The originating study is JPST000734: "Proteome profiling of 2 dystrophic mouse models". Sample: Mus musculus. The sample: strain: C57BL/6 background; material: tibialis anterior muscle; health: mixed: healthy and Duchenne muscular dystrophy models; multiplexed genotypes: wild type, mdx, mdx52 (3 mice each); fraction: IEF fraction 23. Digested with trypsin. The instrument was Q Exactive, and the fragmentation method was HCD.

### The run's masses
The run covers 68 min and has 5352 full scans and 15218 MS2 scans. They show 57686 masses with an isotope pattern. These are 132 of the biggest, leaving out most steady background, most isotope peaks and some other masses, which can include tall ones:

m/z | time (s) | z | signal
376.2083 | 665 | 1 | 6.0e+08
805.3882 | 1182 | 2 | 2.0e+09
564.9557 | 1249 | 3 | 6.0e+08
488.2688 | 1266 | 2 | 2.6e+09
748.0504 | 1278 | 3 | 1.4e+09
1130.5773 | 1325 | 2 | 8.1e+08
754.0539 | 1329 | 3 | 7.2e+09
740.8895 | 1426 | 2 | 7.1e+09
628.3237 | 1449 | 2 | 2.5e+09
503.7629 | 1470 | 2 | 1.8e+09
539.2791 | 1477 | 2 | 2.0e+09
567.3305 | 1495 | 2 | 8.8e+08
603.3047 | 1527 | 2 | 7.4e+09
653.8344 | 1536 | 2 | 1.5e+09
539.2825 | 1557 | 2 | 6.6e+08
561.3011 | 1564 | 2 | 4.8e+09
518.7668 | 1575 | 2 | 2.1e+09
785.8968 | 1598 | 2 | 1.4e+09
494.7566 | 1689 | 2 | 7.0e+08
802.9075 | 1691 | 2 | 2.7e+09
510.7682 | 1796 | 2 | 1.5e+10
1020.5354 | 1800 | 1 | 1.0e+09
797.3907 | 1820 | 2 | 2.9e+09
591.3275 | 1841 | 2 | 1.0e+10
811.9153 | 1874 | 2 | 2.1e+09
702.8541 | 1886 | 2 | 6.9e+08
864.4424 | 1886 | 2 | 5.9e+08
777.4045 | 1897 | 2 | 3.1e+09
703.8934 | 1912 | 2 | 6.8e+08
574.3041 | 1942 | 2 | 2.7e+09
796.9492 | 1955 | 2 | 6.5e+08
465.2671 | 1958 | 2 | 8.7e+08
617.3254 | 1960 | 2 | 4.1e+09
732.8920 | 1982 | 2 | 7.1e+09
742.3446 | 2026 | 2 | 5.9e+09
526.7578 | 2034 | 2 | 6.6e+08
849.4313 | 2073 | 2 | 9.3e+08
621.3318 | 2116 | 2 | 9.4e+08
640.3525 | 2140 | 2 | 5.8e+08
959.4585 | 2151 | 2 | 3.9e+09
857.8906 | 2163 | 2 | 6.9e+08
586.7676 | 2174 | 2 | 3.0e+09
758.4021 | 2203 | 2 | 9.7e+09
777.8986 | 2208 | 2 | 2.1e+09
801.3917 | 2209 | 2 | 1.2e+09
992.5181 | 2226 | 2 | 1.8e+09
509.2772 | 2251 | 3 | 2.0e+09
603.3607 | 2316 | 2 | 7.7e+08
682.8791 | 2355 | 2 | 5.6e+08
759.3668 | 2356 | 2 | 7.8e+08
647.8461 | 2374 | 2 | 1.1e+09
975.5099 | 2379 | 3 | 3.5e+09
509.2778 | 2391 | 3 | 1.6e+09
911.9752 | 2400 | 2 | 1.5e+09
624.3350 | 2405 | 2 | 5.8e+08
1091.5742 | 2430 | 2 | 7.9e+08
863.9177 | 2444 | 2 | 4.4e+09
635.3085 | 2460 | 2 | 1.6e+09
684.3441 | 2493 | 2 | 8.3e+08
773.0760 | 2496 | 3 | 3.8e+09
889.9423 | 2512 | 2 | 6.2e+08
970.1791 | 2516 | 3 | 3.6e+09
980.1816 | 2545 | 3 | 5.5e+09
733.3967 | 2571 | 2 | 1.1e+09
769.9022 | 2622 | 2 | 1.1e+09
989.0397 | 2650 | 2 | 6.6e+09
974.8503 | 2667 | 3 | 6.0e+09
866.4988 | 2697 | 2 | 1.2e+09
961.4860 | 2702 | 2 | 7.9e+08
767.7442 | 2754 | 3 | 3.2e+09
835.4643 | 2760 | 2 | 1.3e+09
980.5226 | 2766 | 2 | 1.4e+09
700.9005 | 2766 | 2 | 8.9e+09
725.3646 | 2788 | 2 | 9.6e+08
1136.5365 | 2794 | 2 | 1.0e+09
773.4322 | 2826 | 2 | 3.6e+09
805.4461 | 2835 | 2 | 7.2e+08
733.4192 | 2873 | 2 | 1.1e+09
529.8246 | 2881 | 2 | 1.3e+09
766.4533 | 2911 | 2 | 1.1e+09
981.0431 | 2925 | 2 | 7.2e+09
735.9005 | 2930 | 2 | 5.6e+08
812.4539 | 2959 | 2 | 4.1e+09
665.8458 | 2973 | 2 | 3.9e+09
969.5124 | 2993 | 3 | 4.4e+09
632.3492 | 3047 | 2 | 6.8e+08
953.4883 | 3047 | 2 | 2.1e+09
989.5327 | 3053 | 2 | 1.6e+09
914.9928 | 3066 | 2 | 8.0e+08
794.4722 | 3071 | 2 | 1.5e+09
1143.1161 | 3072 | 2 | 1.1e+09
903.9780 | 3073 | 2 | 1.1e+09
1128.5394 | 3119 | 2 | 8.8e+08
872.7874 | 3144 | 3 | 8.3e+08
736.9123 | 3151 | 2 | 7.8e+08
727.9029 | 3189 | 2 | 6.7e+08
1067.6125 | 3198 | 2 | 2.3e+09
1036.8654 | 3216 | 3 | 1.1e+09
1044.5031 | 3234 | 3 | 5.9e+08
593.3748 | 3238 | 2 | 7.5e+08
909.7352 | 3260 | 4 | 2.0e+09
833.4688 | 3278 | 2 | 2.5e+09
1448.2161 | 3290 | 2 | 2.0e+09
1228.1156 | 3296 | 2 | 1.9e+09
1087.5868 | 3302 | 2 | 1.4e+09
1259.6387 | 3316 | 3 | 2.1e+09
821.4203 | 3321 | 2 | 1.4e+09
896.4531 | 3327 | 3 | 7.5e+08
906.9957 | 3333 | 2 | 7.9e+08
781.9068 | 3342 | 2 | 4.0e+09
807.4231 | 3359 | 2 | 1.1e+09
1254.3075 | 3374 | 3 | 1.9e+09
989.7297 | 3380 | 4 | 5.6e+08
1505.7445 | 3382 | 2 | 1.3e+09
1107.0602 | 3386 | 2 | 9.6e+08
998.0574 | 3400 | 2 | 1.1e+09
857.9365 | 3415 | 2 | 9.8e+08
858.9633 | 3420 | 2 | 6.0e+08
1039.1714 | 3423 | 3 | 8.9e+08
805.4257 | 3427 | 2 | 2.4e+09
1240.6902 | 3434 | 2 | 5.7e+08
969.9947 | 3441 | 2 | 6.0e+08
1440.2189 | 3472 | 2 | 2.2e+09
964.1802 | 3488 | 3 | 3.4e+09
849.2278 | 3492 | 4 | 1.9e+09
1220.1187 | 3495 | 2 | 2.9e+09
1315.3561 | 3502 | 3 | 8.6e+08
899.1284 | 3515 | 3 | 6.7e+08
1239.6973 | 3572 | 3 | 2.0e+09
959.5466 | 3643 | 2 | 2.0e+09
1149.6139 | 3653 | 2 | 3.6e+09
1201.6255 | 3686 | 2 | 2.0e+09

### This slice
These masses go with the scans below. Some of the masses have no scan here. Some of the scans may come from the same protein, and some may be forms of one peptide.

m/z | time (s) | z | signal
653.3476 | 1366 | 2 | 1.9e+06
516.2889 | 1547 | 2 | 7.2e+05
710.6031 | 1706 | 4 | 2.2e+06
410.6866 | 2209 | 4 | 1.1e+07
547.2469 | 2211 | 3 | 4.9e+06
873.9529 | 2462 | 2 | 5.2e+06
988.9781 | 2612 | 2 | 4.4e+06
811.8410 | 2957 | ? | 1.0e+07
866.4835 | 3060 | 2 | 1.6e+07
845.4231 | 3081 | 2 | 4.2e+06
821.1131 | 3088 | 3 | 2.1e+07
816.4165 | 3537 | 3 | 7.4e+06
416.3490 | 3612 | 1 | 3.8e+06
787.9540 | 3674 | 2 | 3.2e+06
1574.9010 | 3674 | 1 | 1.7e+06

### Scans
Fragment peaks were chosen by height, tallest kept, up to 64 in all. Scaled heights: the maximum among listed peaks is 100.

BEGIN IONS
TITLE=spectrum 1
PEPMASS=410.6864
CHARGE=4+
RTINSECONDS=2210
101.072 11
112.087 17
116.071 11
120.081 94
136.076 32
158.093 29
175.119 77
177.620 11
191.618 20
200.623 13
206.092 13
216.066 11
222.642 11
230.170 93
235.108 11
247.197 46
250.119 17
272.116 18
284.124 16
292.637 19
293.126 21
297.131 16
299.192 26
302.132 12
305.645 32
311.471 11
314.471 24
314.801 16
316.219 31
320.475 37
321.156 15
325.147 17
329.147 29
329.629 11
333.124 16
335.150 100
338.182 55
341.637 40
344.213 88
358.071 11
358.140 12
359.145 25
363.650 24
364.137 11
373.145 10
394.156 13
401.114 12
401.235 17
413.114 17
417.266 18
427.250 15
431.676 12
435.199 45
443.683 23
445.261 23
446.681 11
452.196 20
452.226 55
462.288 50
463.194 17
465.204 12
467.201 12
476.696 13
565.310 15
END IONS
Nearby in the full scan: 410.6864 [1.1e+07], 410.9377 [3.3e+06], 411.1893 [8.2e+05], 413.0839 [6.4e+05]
Likeliest peptide: (+229.16)-NTQDFSDINYR plus a calcium ion in place of two protons (+37.947 Da), site not determined
Probability: 0.90
Protein: Nebulin (Neb, A0A571BF58)
Labelled peaks: 101.072 = imm Q, 112.087 = imm R-NH3, 120.081 = imm F, 136.076 = imm Y, 158.093 = y1-NH3, 175.119 = y1, 230.170 = intact tag, 316.219 = a1, 321.156 = y2-NH3, 338.182 = y2, 344.213 = b1, 394.156 = y6-H2O^2, 417.266 = a2, 427.250 = b2-H2O, 435.199 = y3-NH3, 445.261 = b2, 452.226 = y3, 476.696 = y7^2, 565.310 = y4

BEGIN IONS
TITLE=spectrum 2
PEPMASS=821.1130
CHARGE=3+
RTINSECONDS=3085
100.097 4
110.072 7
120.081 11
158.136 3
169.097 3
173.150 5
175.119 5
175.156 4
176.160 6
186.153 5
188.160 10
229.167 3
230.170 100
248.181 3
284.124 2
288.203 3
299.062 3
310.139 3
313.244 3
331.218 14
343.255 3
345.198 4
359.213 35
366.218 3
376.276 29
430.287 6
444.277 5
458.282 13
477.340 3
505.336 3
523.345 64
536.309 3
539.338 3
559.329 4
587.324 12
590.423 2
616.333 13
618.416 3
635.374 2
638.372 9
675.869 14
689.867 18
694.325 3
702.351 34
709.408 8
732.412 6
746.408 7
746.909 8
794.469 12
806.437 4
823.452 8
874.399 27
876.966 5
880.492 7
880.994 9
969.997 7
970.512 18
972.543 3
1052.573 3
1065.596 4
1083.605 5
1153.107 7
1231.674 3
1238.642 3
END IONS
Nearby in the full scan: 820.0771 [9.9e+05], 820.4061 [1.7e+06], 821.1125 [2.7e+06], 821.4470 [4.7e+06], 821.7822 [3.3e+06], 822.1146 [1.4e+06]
Likeliest peptide: (+229.16)-EVEDGDK(+229.16)FIFNADFK(+229.16)
Probability: 0.99
Protein: Cullin-4A (Cul4a, Q3TCH7)
Labelled peaks: 120.081 = imm F, 230.170 = intact tag, 331.218 = a1, 359.213 = b1, 376.276 = y1, 430.287 = a2, 458.282 = b2, 505.336 = y2-H2O, 523.345 = y2, 559.329 = a3, 587.324 = b3, 616.333 = b7^2, 618.416 = int(K(+229.16)FI), 638.372 = y3, 689.867 = b8^2, 702.351 = b4, 709.408 = y4, 746.408 = b9^2, 746.909 = b9^2 13C, 794.469 = y9^2, 823.452 = y5, 874.399 = b6, 876.966 = b11^2, 880.492 = y11^2, 880.994 = y11^2 13C, 969.997 = b13^2, 970.512 = y6, 1065.596 = y7-H2O, 1083.605 = y7

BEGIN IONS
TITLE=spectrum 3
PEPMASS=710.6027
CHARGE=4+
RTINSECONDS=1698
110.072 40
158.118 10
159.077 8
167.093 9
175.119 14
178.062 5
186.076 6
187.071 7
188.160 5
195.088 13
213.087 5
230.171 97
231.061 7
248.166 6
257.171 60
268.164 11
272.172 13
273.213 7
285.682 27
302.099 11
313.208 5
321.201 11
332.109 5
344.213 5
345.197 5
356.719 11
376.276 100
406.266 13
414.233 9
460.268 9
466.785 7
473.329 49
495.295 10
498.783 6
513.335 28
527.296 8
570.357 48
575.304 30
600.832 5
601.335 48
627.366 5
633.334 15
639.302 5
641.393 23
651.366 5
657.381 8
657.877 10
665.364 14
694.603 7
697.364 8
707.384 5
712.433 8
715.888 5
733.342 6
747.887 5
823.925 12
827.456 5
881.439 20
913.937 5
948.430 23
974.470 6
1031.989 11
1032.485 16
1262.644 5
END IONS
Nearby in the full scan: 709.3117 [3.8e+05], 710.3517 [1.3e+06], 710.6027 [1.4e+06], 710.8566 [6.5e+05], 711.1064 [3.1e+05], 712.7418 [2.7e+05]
Likeliest peptide: (+229.16)-M(+15.99)FDK(+229.16)GPDQTTDDADDAAGHK(+229.16) selected as M+1
Probability: 0.99
Protein: Regulatory-associated protein of mTOR (Rptor, Q8K4Q0)
Labelled peaks: 110.072 = imm H, 159.077 = int(DA-CO), 167.093 = int(GH-CO), 187.071 = int(DA), 195.088 = int(GH), 213.087 = int(PD), 230.171 = intact tag, 231.061 = int(DD), 257.171 = y2^2, 285.682 = y3^2, 302.099 = int(DDA), 321.201 = y4^2, 332.109 = int(TDD), 356.719 = y5^2, 376.276 = y1, 414.233 = y6^2, 498.783 = b4^2, 513.335 = y2, 527.296 = b5^2, 570.357 = y3, 575.304 = b3-CH4SO, 627.366 = int(DK(+229.16)GP), 633.334 = b7^2, 639.302 = b3, 641.393 = y4, 697.364 = b8^2, 712.433 = y5, 747.887 = b9^2, 827.456 = y6

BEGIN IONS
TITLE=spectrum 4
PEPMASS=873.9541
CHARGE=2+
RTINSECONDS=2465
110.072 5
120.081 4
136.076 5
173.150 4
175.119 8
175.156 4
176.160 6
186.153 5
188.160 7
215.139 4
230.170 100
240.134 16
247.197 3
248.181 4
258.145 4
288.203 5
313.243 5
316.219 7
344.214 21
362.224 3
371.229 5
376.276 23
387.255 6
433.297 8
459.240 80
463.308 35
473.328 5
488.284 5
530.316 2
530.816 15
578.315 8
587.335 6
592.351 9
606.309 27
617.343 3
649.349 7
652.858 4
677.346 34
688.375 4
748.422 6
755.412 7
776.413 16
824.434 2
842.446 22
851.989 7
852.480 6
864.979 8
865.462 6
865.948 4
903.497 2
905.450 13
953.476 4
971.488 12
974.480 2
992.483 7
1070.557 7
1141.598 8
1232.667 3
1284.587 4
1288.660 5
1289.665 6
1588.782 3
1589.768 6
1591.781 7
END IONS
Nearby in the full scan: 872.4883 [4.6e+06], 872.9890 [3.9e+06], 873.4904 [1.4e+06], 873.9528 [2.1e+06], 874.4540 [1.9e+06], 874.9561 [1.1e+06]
Likeliest peptide: (+229.16)-NDFAVESYESK(+229.16)
Probability: 0.99
Protein: Protein Niban 1 (Niban1, Q3UW53)
Labelled peaks: 120.081 = imm F, 136.076 = imm Y, 230.170 = intact tag, 316.219 = a1, 344.214 = b1, 376.276 = y1, 459.240 = b2, 463.308 = y2, 578.315 = a3, 592.351 = y3, 606.309 = b3, 649.349 = a4, 677.346 = b4, 748.422 = a5, 755.412 = y4, 776.413 = b5, 824.434 = y5-H2O, 842.446 = y5, 905.450 = b6, 953.476 = y6-H2O, 971.488 = y6, 974.480 = b7-H2O, 992.483 = b7, 1070.557 = y7, 1141.598 = y8, 1284.587 = b9, 1288.660 = y9, 1289.665 = y9 13C

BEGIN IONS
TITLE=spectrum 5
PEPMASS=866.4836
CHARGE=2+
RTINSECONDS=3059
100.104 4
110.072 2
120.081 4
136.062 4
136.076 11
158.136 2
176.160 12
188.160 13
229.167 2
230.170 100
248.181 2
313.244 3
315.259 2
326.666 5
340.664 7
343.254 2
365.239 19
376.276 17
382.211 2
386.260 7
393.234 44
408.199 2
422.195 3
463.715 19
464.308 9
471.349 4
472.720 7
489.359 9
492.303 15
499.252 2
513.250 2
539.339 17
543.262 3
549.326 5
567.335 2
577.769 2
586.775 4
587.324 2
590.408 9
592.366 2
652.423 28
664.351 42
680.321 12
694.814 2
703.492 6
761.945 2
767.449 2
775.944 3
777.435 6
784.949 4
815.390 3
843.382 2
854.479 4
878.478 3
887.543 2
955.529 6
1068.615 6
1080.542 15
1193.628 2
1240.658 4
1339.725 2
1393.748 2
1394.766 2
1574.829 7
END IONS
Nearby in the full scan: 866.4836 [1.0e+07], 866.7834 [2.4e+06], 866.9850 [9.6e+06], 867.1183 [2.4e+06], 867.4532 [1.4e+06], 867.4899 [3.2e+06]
Likeliest peptide: (+229.16)-YVGDITSDIK(+229.16)Y
Probability: 0.99
Protein: Nebulin (Neb, A0A571BF58)
Labelled peaks: 136.076 = imm Y, 230.170 = intact tag, 365.239 = a1, 393.234 = b1, 464.308 = a2, 471.349 = int(IK(+229.16)), 492.303 = b2, 539.339 = y2, 549.326 = b3, 652.423 = y3, 664.351 = b4, 767.449 = y4, 775.944 = b10^2, 777.435 = b5, 854.479 = y5, 878.478 = b6, 955.529 = y6, 1068.615 = y7, 1080.542 = b8, 1193.628 = b9, 1240.658 = y9, 1339.725 = y10

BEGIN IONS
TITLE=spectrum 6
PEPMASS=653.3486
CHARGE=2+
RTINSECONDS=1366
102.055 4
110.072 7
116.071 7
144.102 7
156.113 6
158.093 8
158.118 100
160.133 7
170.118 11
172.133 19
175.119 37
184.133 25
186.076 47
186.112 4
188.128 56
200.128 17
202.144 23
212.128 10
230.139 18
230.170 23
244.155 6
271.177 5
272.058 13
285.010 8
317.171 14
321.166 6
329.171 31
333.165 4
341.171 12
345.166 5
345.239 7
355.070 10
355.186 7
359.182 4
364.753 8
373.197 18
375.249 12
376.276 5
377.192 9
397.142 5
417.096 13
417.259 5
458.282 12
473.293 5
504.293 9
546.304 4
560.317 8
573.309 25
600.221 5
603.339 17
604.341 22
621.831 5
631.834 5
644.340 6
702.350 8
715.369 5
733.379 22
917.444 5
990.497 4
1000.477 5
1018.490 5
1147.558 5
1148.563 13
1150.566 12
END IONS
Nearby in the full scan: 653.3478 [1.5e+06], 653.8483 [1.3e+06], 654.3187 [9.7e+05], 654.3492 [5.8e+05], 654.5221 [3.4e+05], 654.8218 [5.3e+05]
Likeliest peptide: (+229.16)-K(+100.02)DEGTGTLR
Probability: 0.90
Protein: Talin-1 (Tln1, P26039)
Labelled peaks: 102.055 = imm E, 158.093 = y1-NH3, 175.119 = y1, 230.170 = intact tag, 271.177 = y2-NH3, 458.282 = b1, 573.309 = b2, 604.341 = y6, 644.340 = precursor-H2O^2, 702.350 = b3, 715.369 = y7-H2O, 733.379 = y7, 917.444 = b6, 990.497 = a7, 1000.477 = b7-H2O, 1018.490 = b7

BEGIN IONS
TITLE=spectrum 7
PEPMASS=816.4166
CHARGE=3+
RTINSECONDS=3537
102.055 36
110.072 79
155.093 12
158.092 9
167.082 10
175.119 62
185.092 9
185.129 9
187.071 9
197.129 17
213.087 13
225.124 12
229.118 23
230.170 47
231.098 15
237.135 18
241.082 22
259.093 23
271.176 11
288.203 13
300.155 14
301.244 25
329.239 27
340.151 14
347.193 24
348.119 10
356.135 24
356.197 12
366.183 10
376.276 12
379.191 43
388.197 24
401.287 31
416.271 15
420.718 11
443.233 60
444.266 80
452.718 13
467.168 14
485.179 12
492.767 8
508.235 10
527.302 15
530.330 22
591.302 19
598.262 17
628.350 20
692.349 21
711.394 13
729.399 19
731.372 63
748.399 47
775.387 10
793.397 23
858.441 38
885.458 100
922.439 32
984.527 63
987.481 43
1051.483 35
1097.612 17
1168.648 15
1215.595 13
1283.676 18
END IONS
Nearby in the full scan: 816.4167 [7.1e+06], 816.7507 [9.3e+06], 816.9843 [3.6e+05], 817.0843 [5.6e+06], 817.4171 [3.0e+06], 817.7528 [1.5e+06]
Likeliest peptide: (+229.16)-VDM(+15.99)TTEEIDALVHW(+31.99)EIIR
Probability: 0.90
Protein: Methionine aminopeptidase 1D, mitochondrial (Metap1d, Q9CPW9)
Labelled peaks: 102.055 = imm E, 110.072 = imm H, 158.092 = y1-NH3, 175.119 = y1, 185.129 = int(AL), 187.071 = int(DA), 213.087 = int(TE-H2O), 229.118 = int(ID), 230.170 = intact tag, 231.098 = int(TE), 237.135 = int(VH), 241.082 = int(EE-H2O), 259.093 = int(EE), 271.176 = y2-NH3, 288.203 = y2, 300.155 = int(IDA), 301.244 = a1, 329.239 = b1, 348.119 = int(W(+31.99)E), 356.135 = int(HW(+31.99)), 401.287 = y3, 416.271 = a2, 443.233 = y6^2, 444.266 = b2, 467.168 = int(HW(+31.99)E-H2O), 485.179 = int(HW(+31.99)E), 492.767 = y7^2, 527.302 = b3-CH4SO, 530.330 = y4, 591.302 = b3, 598.262 = int(HW(+31.99)EI), 628.350 = b4-CH4SO, 692.349 = b4, 729.399 = b5-CH4SO, 731.372 = y5-NH3, 748.399 = y5, 775.387 = b5-H2O, 793.397 = b5, 858.441 = b6-CH4SO, 885.458 = y6, 922.439 = b6, 984.527 = y7, 987.481 = b7-CH4SO, 1051.483 = b7, 1097.612 = y8, 1168.648 = y9, 1215.595 = b9-CH4SO, 1283.676 = y10

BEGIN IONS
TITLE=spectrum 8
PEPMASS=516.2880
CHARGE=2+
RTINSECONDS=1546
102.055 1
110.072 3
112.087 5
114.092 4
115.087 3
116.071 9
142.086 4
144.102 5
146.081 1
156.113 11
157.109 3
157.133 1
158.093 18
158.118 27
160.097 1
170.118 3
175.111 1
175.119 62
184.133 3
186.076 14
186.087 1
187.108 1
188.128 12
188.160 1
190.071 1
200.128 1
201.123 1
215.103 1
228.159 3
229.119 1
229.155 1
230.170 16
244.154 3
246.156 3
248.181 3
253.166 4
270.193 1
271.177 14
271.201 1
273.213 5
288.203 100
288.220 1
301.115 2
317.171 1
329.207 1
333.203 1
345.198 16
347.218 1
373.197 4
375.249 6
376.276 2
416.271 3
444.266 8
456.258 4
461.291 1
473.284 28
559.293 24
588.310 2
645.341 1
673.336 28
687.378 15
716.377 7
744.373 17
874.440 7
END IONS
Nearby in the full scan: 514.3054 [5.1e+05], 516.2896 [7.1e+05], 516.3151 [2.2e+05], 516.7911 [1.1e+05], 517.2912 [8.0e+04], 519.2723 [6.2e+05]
Likeliest peptide: (+229.16)-DVDNALR
Probability: 0.99
Protein: Talin-1 (Tln1, P26039)
Labelled peaks: 112.087 = imm R-NH3, 157.109 = y1-H2O, 158.093 = y1-NH3, 175.119 = y1, 186.087 = int(NA), 187.108 = int(VD-CO), 215.103 = int(VD), 230.170 = intact tag, 270.193 = y2-H2O, 271.177 = y2-NH3, 288.203 = y2, 301.115 = int(DNA), 345.198 = b1, 416.271 = a2, 444.266 = b2, 456.258 = y4-NH3, 473.284 = y4, 559.293 = b3, 588.310 = y5, 645.341 = a4, 673.336 = b4, 687.378 = y6, 716.377 = a5, 744.373 = b5

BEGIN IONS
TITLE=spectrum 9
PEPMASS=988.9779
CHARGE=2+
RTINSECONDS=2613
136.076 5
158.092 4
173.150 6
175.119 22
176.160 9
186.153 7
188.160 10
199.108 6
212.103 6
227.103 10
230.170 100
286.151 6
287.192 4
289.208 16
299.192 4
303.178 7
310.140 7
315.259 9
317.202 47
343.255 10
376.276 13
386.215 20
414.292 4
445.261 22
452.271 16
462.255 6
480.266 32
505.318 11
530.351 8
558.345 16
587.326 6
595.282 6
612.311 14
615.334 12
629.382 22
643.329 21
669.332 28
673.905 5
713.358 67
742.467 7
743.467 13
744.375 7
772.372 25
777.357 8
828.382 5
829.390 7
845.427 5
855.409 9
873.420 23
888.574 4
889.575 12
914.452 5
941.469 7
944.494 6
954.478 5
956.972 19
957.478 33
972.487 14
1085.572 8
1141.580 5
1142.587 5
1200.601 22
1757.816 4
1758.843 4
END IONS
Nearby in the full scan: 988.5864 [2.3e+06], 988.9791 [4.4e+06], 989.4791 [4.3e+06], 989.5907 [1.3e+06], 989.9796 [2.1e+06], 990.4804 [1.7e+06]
Likeliest peptide: (+229.16)-SYYETVLDTPEM(+15.99)QR
Probability: 0.85
Close rivals: (+229.16)-SYYETVLDTP(+15.99)EMQR (0.15)
Localization is not certain.
Protein: Nebulin (Neb, A0A571BF58)
Labelled peaks for the first candidate: 136.076 = imm Y, 158.092 = y1-NH3, 175.119 = y1, 230.170 = intact tag, 286.151 = y2-NH3, 289.208 = a1, 303.178 = y2, 317.202 = b1, 386.215 = y3-CH4SO, 452.271 = a2, 462.255 = b2-H2O, 480.266 = b2, 612.311 = y5-CH4SO, 615.334 = a3, 643.329 = b3, 713.358 = y6-CH4SO, 744.375 = a4, 772.372 = b4, 777.357 = y6, 828.382 = y7-CH4SO, 845.427 = a5, 855.409 = b5-H2O, 873.420 = b5, 941.469 = y8-CH4SO, 944.494 = a6, 954.478 = b6-H2O, 972.487 = b6, 1085.572 = b7, 1141.580 = y10-CH4SO, 1142.587 = y10-CH4SO 13C, 1200.601 = b8

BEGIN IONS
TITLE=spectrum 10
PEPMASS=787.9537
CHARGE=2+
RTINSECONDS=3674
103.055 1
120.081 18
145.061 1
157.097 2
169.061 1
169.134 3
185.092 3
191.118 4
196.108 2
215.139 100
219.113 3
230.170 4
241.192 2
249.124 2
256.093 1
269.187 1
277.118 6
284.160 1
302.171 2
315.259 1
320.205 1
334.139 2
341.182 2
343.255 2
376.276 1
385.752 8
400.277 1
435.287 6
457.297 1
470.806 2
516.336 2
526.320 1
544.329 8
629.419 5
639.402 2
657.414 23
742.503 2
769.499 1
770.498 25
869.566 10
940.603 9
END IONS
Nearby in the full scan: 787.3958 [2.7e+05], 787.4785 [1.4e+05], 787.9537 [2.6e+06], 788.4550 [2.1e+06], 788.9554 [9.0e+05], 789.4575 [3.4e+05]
Likeliest peptide: (+229.16)-LGGSLIVAFEGSPV
Probability: 0.99
Protein: Destrin (Dstn, Q9R0P5)
Labelled peaks: 120.081 = imm F, 145.061 = int(GS), 157.097 = int(SP-CO), 185.092 = int(SP), 191.118 = int(AF-CO), 215.139 = y2, 219.113 = int(AF), 230.170 = intact tag, 249.124 = int(FE-CO), 277.118 = int(FE), 284.160 = y3-H2O, 302.171 = y3, 315.259 = a1, 334.139 = int(FEG), 341.182 = y4-H2O, 343.255 = b1, 400.277 = b2, 457.297 = b3, 516.336 = a4, 526.320 = b4-H2O, 544.329 = b4, 629.419 = a5, 639.402 = b5-H2O, 657.414 = b5, 742.503 = a6, 770.498 = b6, 869.566 = b7, 940.603 = b8

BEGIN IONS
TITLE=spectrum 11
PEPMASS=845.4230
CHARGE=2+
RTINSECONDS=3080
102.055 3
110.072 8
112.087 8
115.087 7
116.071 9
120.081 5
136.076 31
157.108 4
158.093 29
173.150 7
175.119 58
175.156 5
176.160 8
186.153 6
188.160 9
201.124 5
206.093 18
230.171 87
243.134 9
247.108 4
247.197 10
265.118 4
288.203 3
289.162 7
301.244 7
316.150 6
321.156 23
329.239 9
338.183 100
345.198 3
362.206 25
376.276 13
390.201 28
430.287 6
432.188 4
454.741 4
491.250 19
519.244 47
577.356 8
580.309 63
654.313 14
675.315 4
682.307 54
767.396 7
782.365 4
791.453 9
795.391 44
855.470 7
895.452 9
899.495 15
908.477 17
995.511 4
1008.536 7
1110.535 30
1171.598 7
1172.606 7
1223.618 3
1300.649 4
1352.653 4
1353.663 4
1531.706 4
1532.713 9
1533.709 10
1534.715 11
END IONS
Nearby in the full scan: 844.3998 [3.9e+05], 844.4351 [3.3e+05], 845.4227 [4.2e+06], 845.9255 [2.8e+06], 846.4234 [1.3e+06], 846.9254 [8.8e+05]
Likeliest peptide: (+229.16)-C(+57.02)Q(+0.98)YILSDLEYR
Probability: 0.99
Protein: Nebulin (Neb, A0A571BF58)
Labelled peaks: 102.055 = imm E, 112.087 = imm R-NH3, 136.076 = imm Y, 157.108 = y1-H2O, 158.093 = y1-NH3, 175.119 = y1, 201.124 = int(LS), 230.171 = intact tag, 243.134 = int(LE), 316.150 = int(LSD), 321.156 = y2-NH3, 338.183 = y2, 362.206 = a1, 390.201 = b1, 491.250 = a2, 519.244 = b2, 580.309 = y4, 654.313 = a3, 682.307 = b3, 767.396 = a4, 782.365 = y6, 795.391 = b4, 895.452 = y7, 908.477 = b5, 995.511 = b6, 1008.536 = y8, 1110.535 = b7, 1171.598 = y9, 1172.606 = y9 13C, 1223.618 = b8, 1300.649 = y10, 1352.653 = b9, 1353.663 = b9 13C

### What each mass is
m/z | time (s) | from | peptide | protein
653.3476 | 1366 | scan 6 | (+229.16)-K(+100.02)DEGTGTLR | Tln1
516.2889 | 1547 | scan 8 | (+229.16)-DVDNALR | Tln1
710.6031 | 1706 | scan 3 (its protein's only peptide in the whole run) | (+229.16)-M(+15.99)FDK(+229.16)GPDQTTDDADDAAGHK(+229.16) selected as M+1 | Rptor (rests on one peptide)
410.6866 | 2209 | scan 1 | (+229.16)-NTQDFSDINYR, carrying a calcium ion in place of two protons (+37.947 Da) at an undetermined site | Neb
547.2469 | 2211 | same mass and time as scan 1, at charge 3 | (+229.16)-NTQDFSDINYR with a calcium ion in place of two protons (+37.947 Da); the site is not settled | Neb
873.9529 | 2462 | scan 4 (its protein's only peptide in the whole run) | (+229.16)-NDFAVESYESK(+229.16) | Niban1 (rests on one peptide)
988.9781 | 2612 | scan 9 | (+229.16)-SYYETVLDTPEM(+15.99)QR (site uncertain) | Neb
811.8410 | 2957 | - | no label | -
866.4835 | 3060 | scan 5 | (+229.16)-YVGDITSDIK(+229.16)Y | Neb
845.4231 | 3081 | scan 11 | (+229.16)-C(+57.02)Q(+0.98)YILSDLEYR | Neb
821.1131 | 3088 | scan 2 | (+229.16)-EVEDGDK(+229.16)FIFNADFK(+229.16) | Cul4a
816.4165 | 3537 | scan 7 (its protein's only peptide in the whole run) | (+229.16)-VDM(+15.99)TTEEIDALVHW(+31.99)EIIR | Metap1d (rests on one peptide)
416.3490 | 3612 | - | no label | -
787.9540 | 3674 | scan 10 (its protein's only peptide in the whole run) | (+229.16)-LGGSLIVAFEGSPV | Dstn (rests on one peptide)
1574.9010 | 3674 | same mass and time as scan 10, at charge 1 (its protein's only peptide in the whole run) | (+229.16)-LGGSLIVAFEGSPV | Dstn (rests on one peptide)

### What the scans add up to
- Scans 1, 5, 9 and 11: 4 peptides of Nebulin (Neb, A0A571BF58). These scans cover residues 5283-5293, 5805-5815, 6852-6865 and 7316-7326 of its 7523 residues.
- Scans 6 and 8: 2 peptides of Talin-1 (Tln1, P26039). These scans cover residues 138-146 and 1208-1214 of its 2541 residues.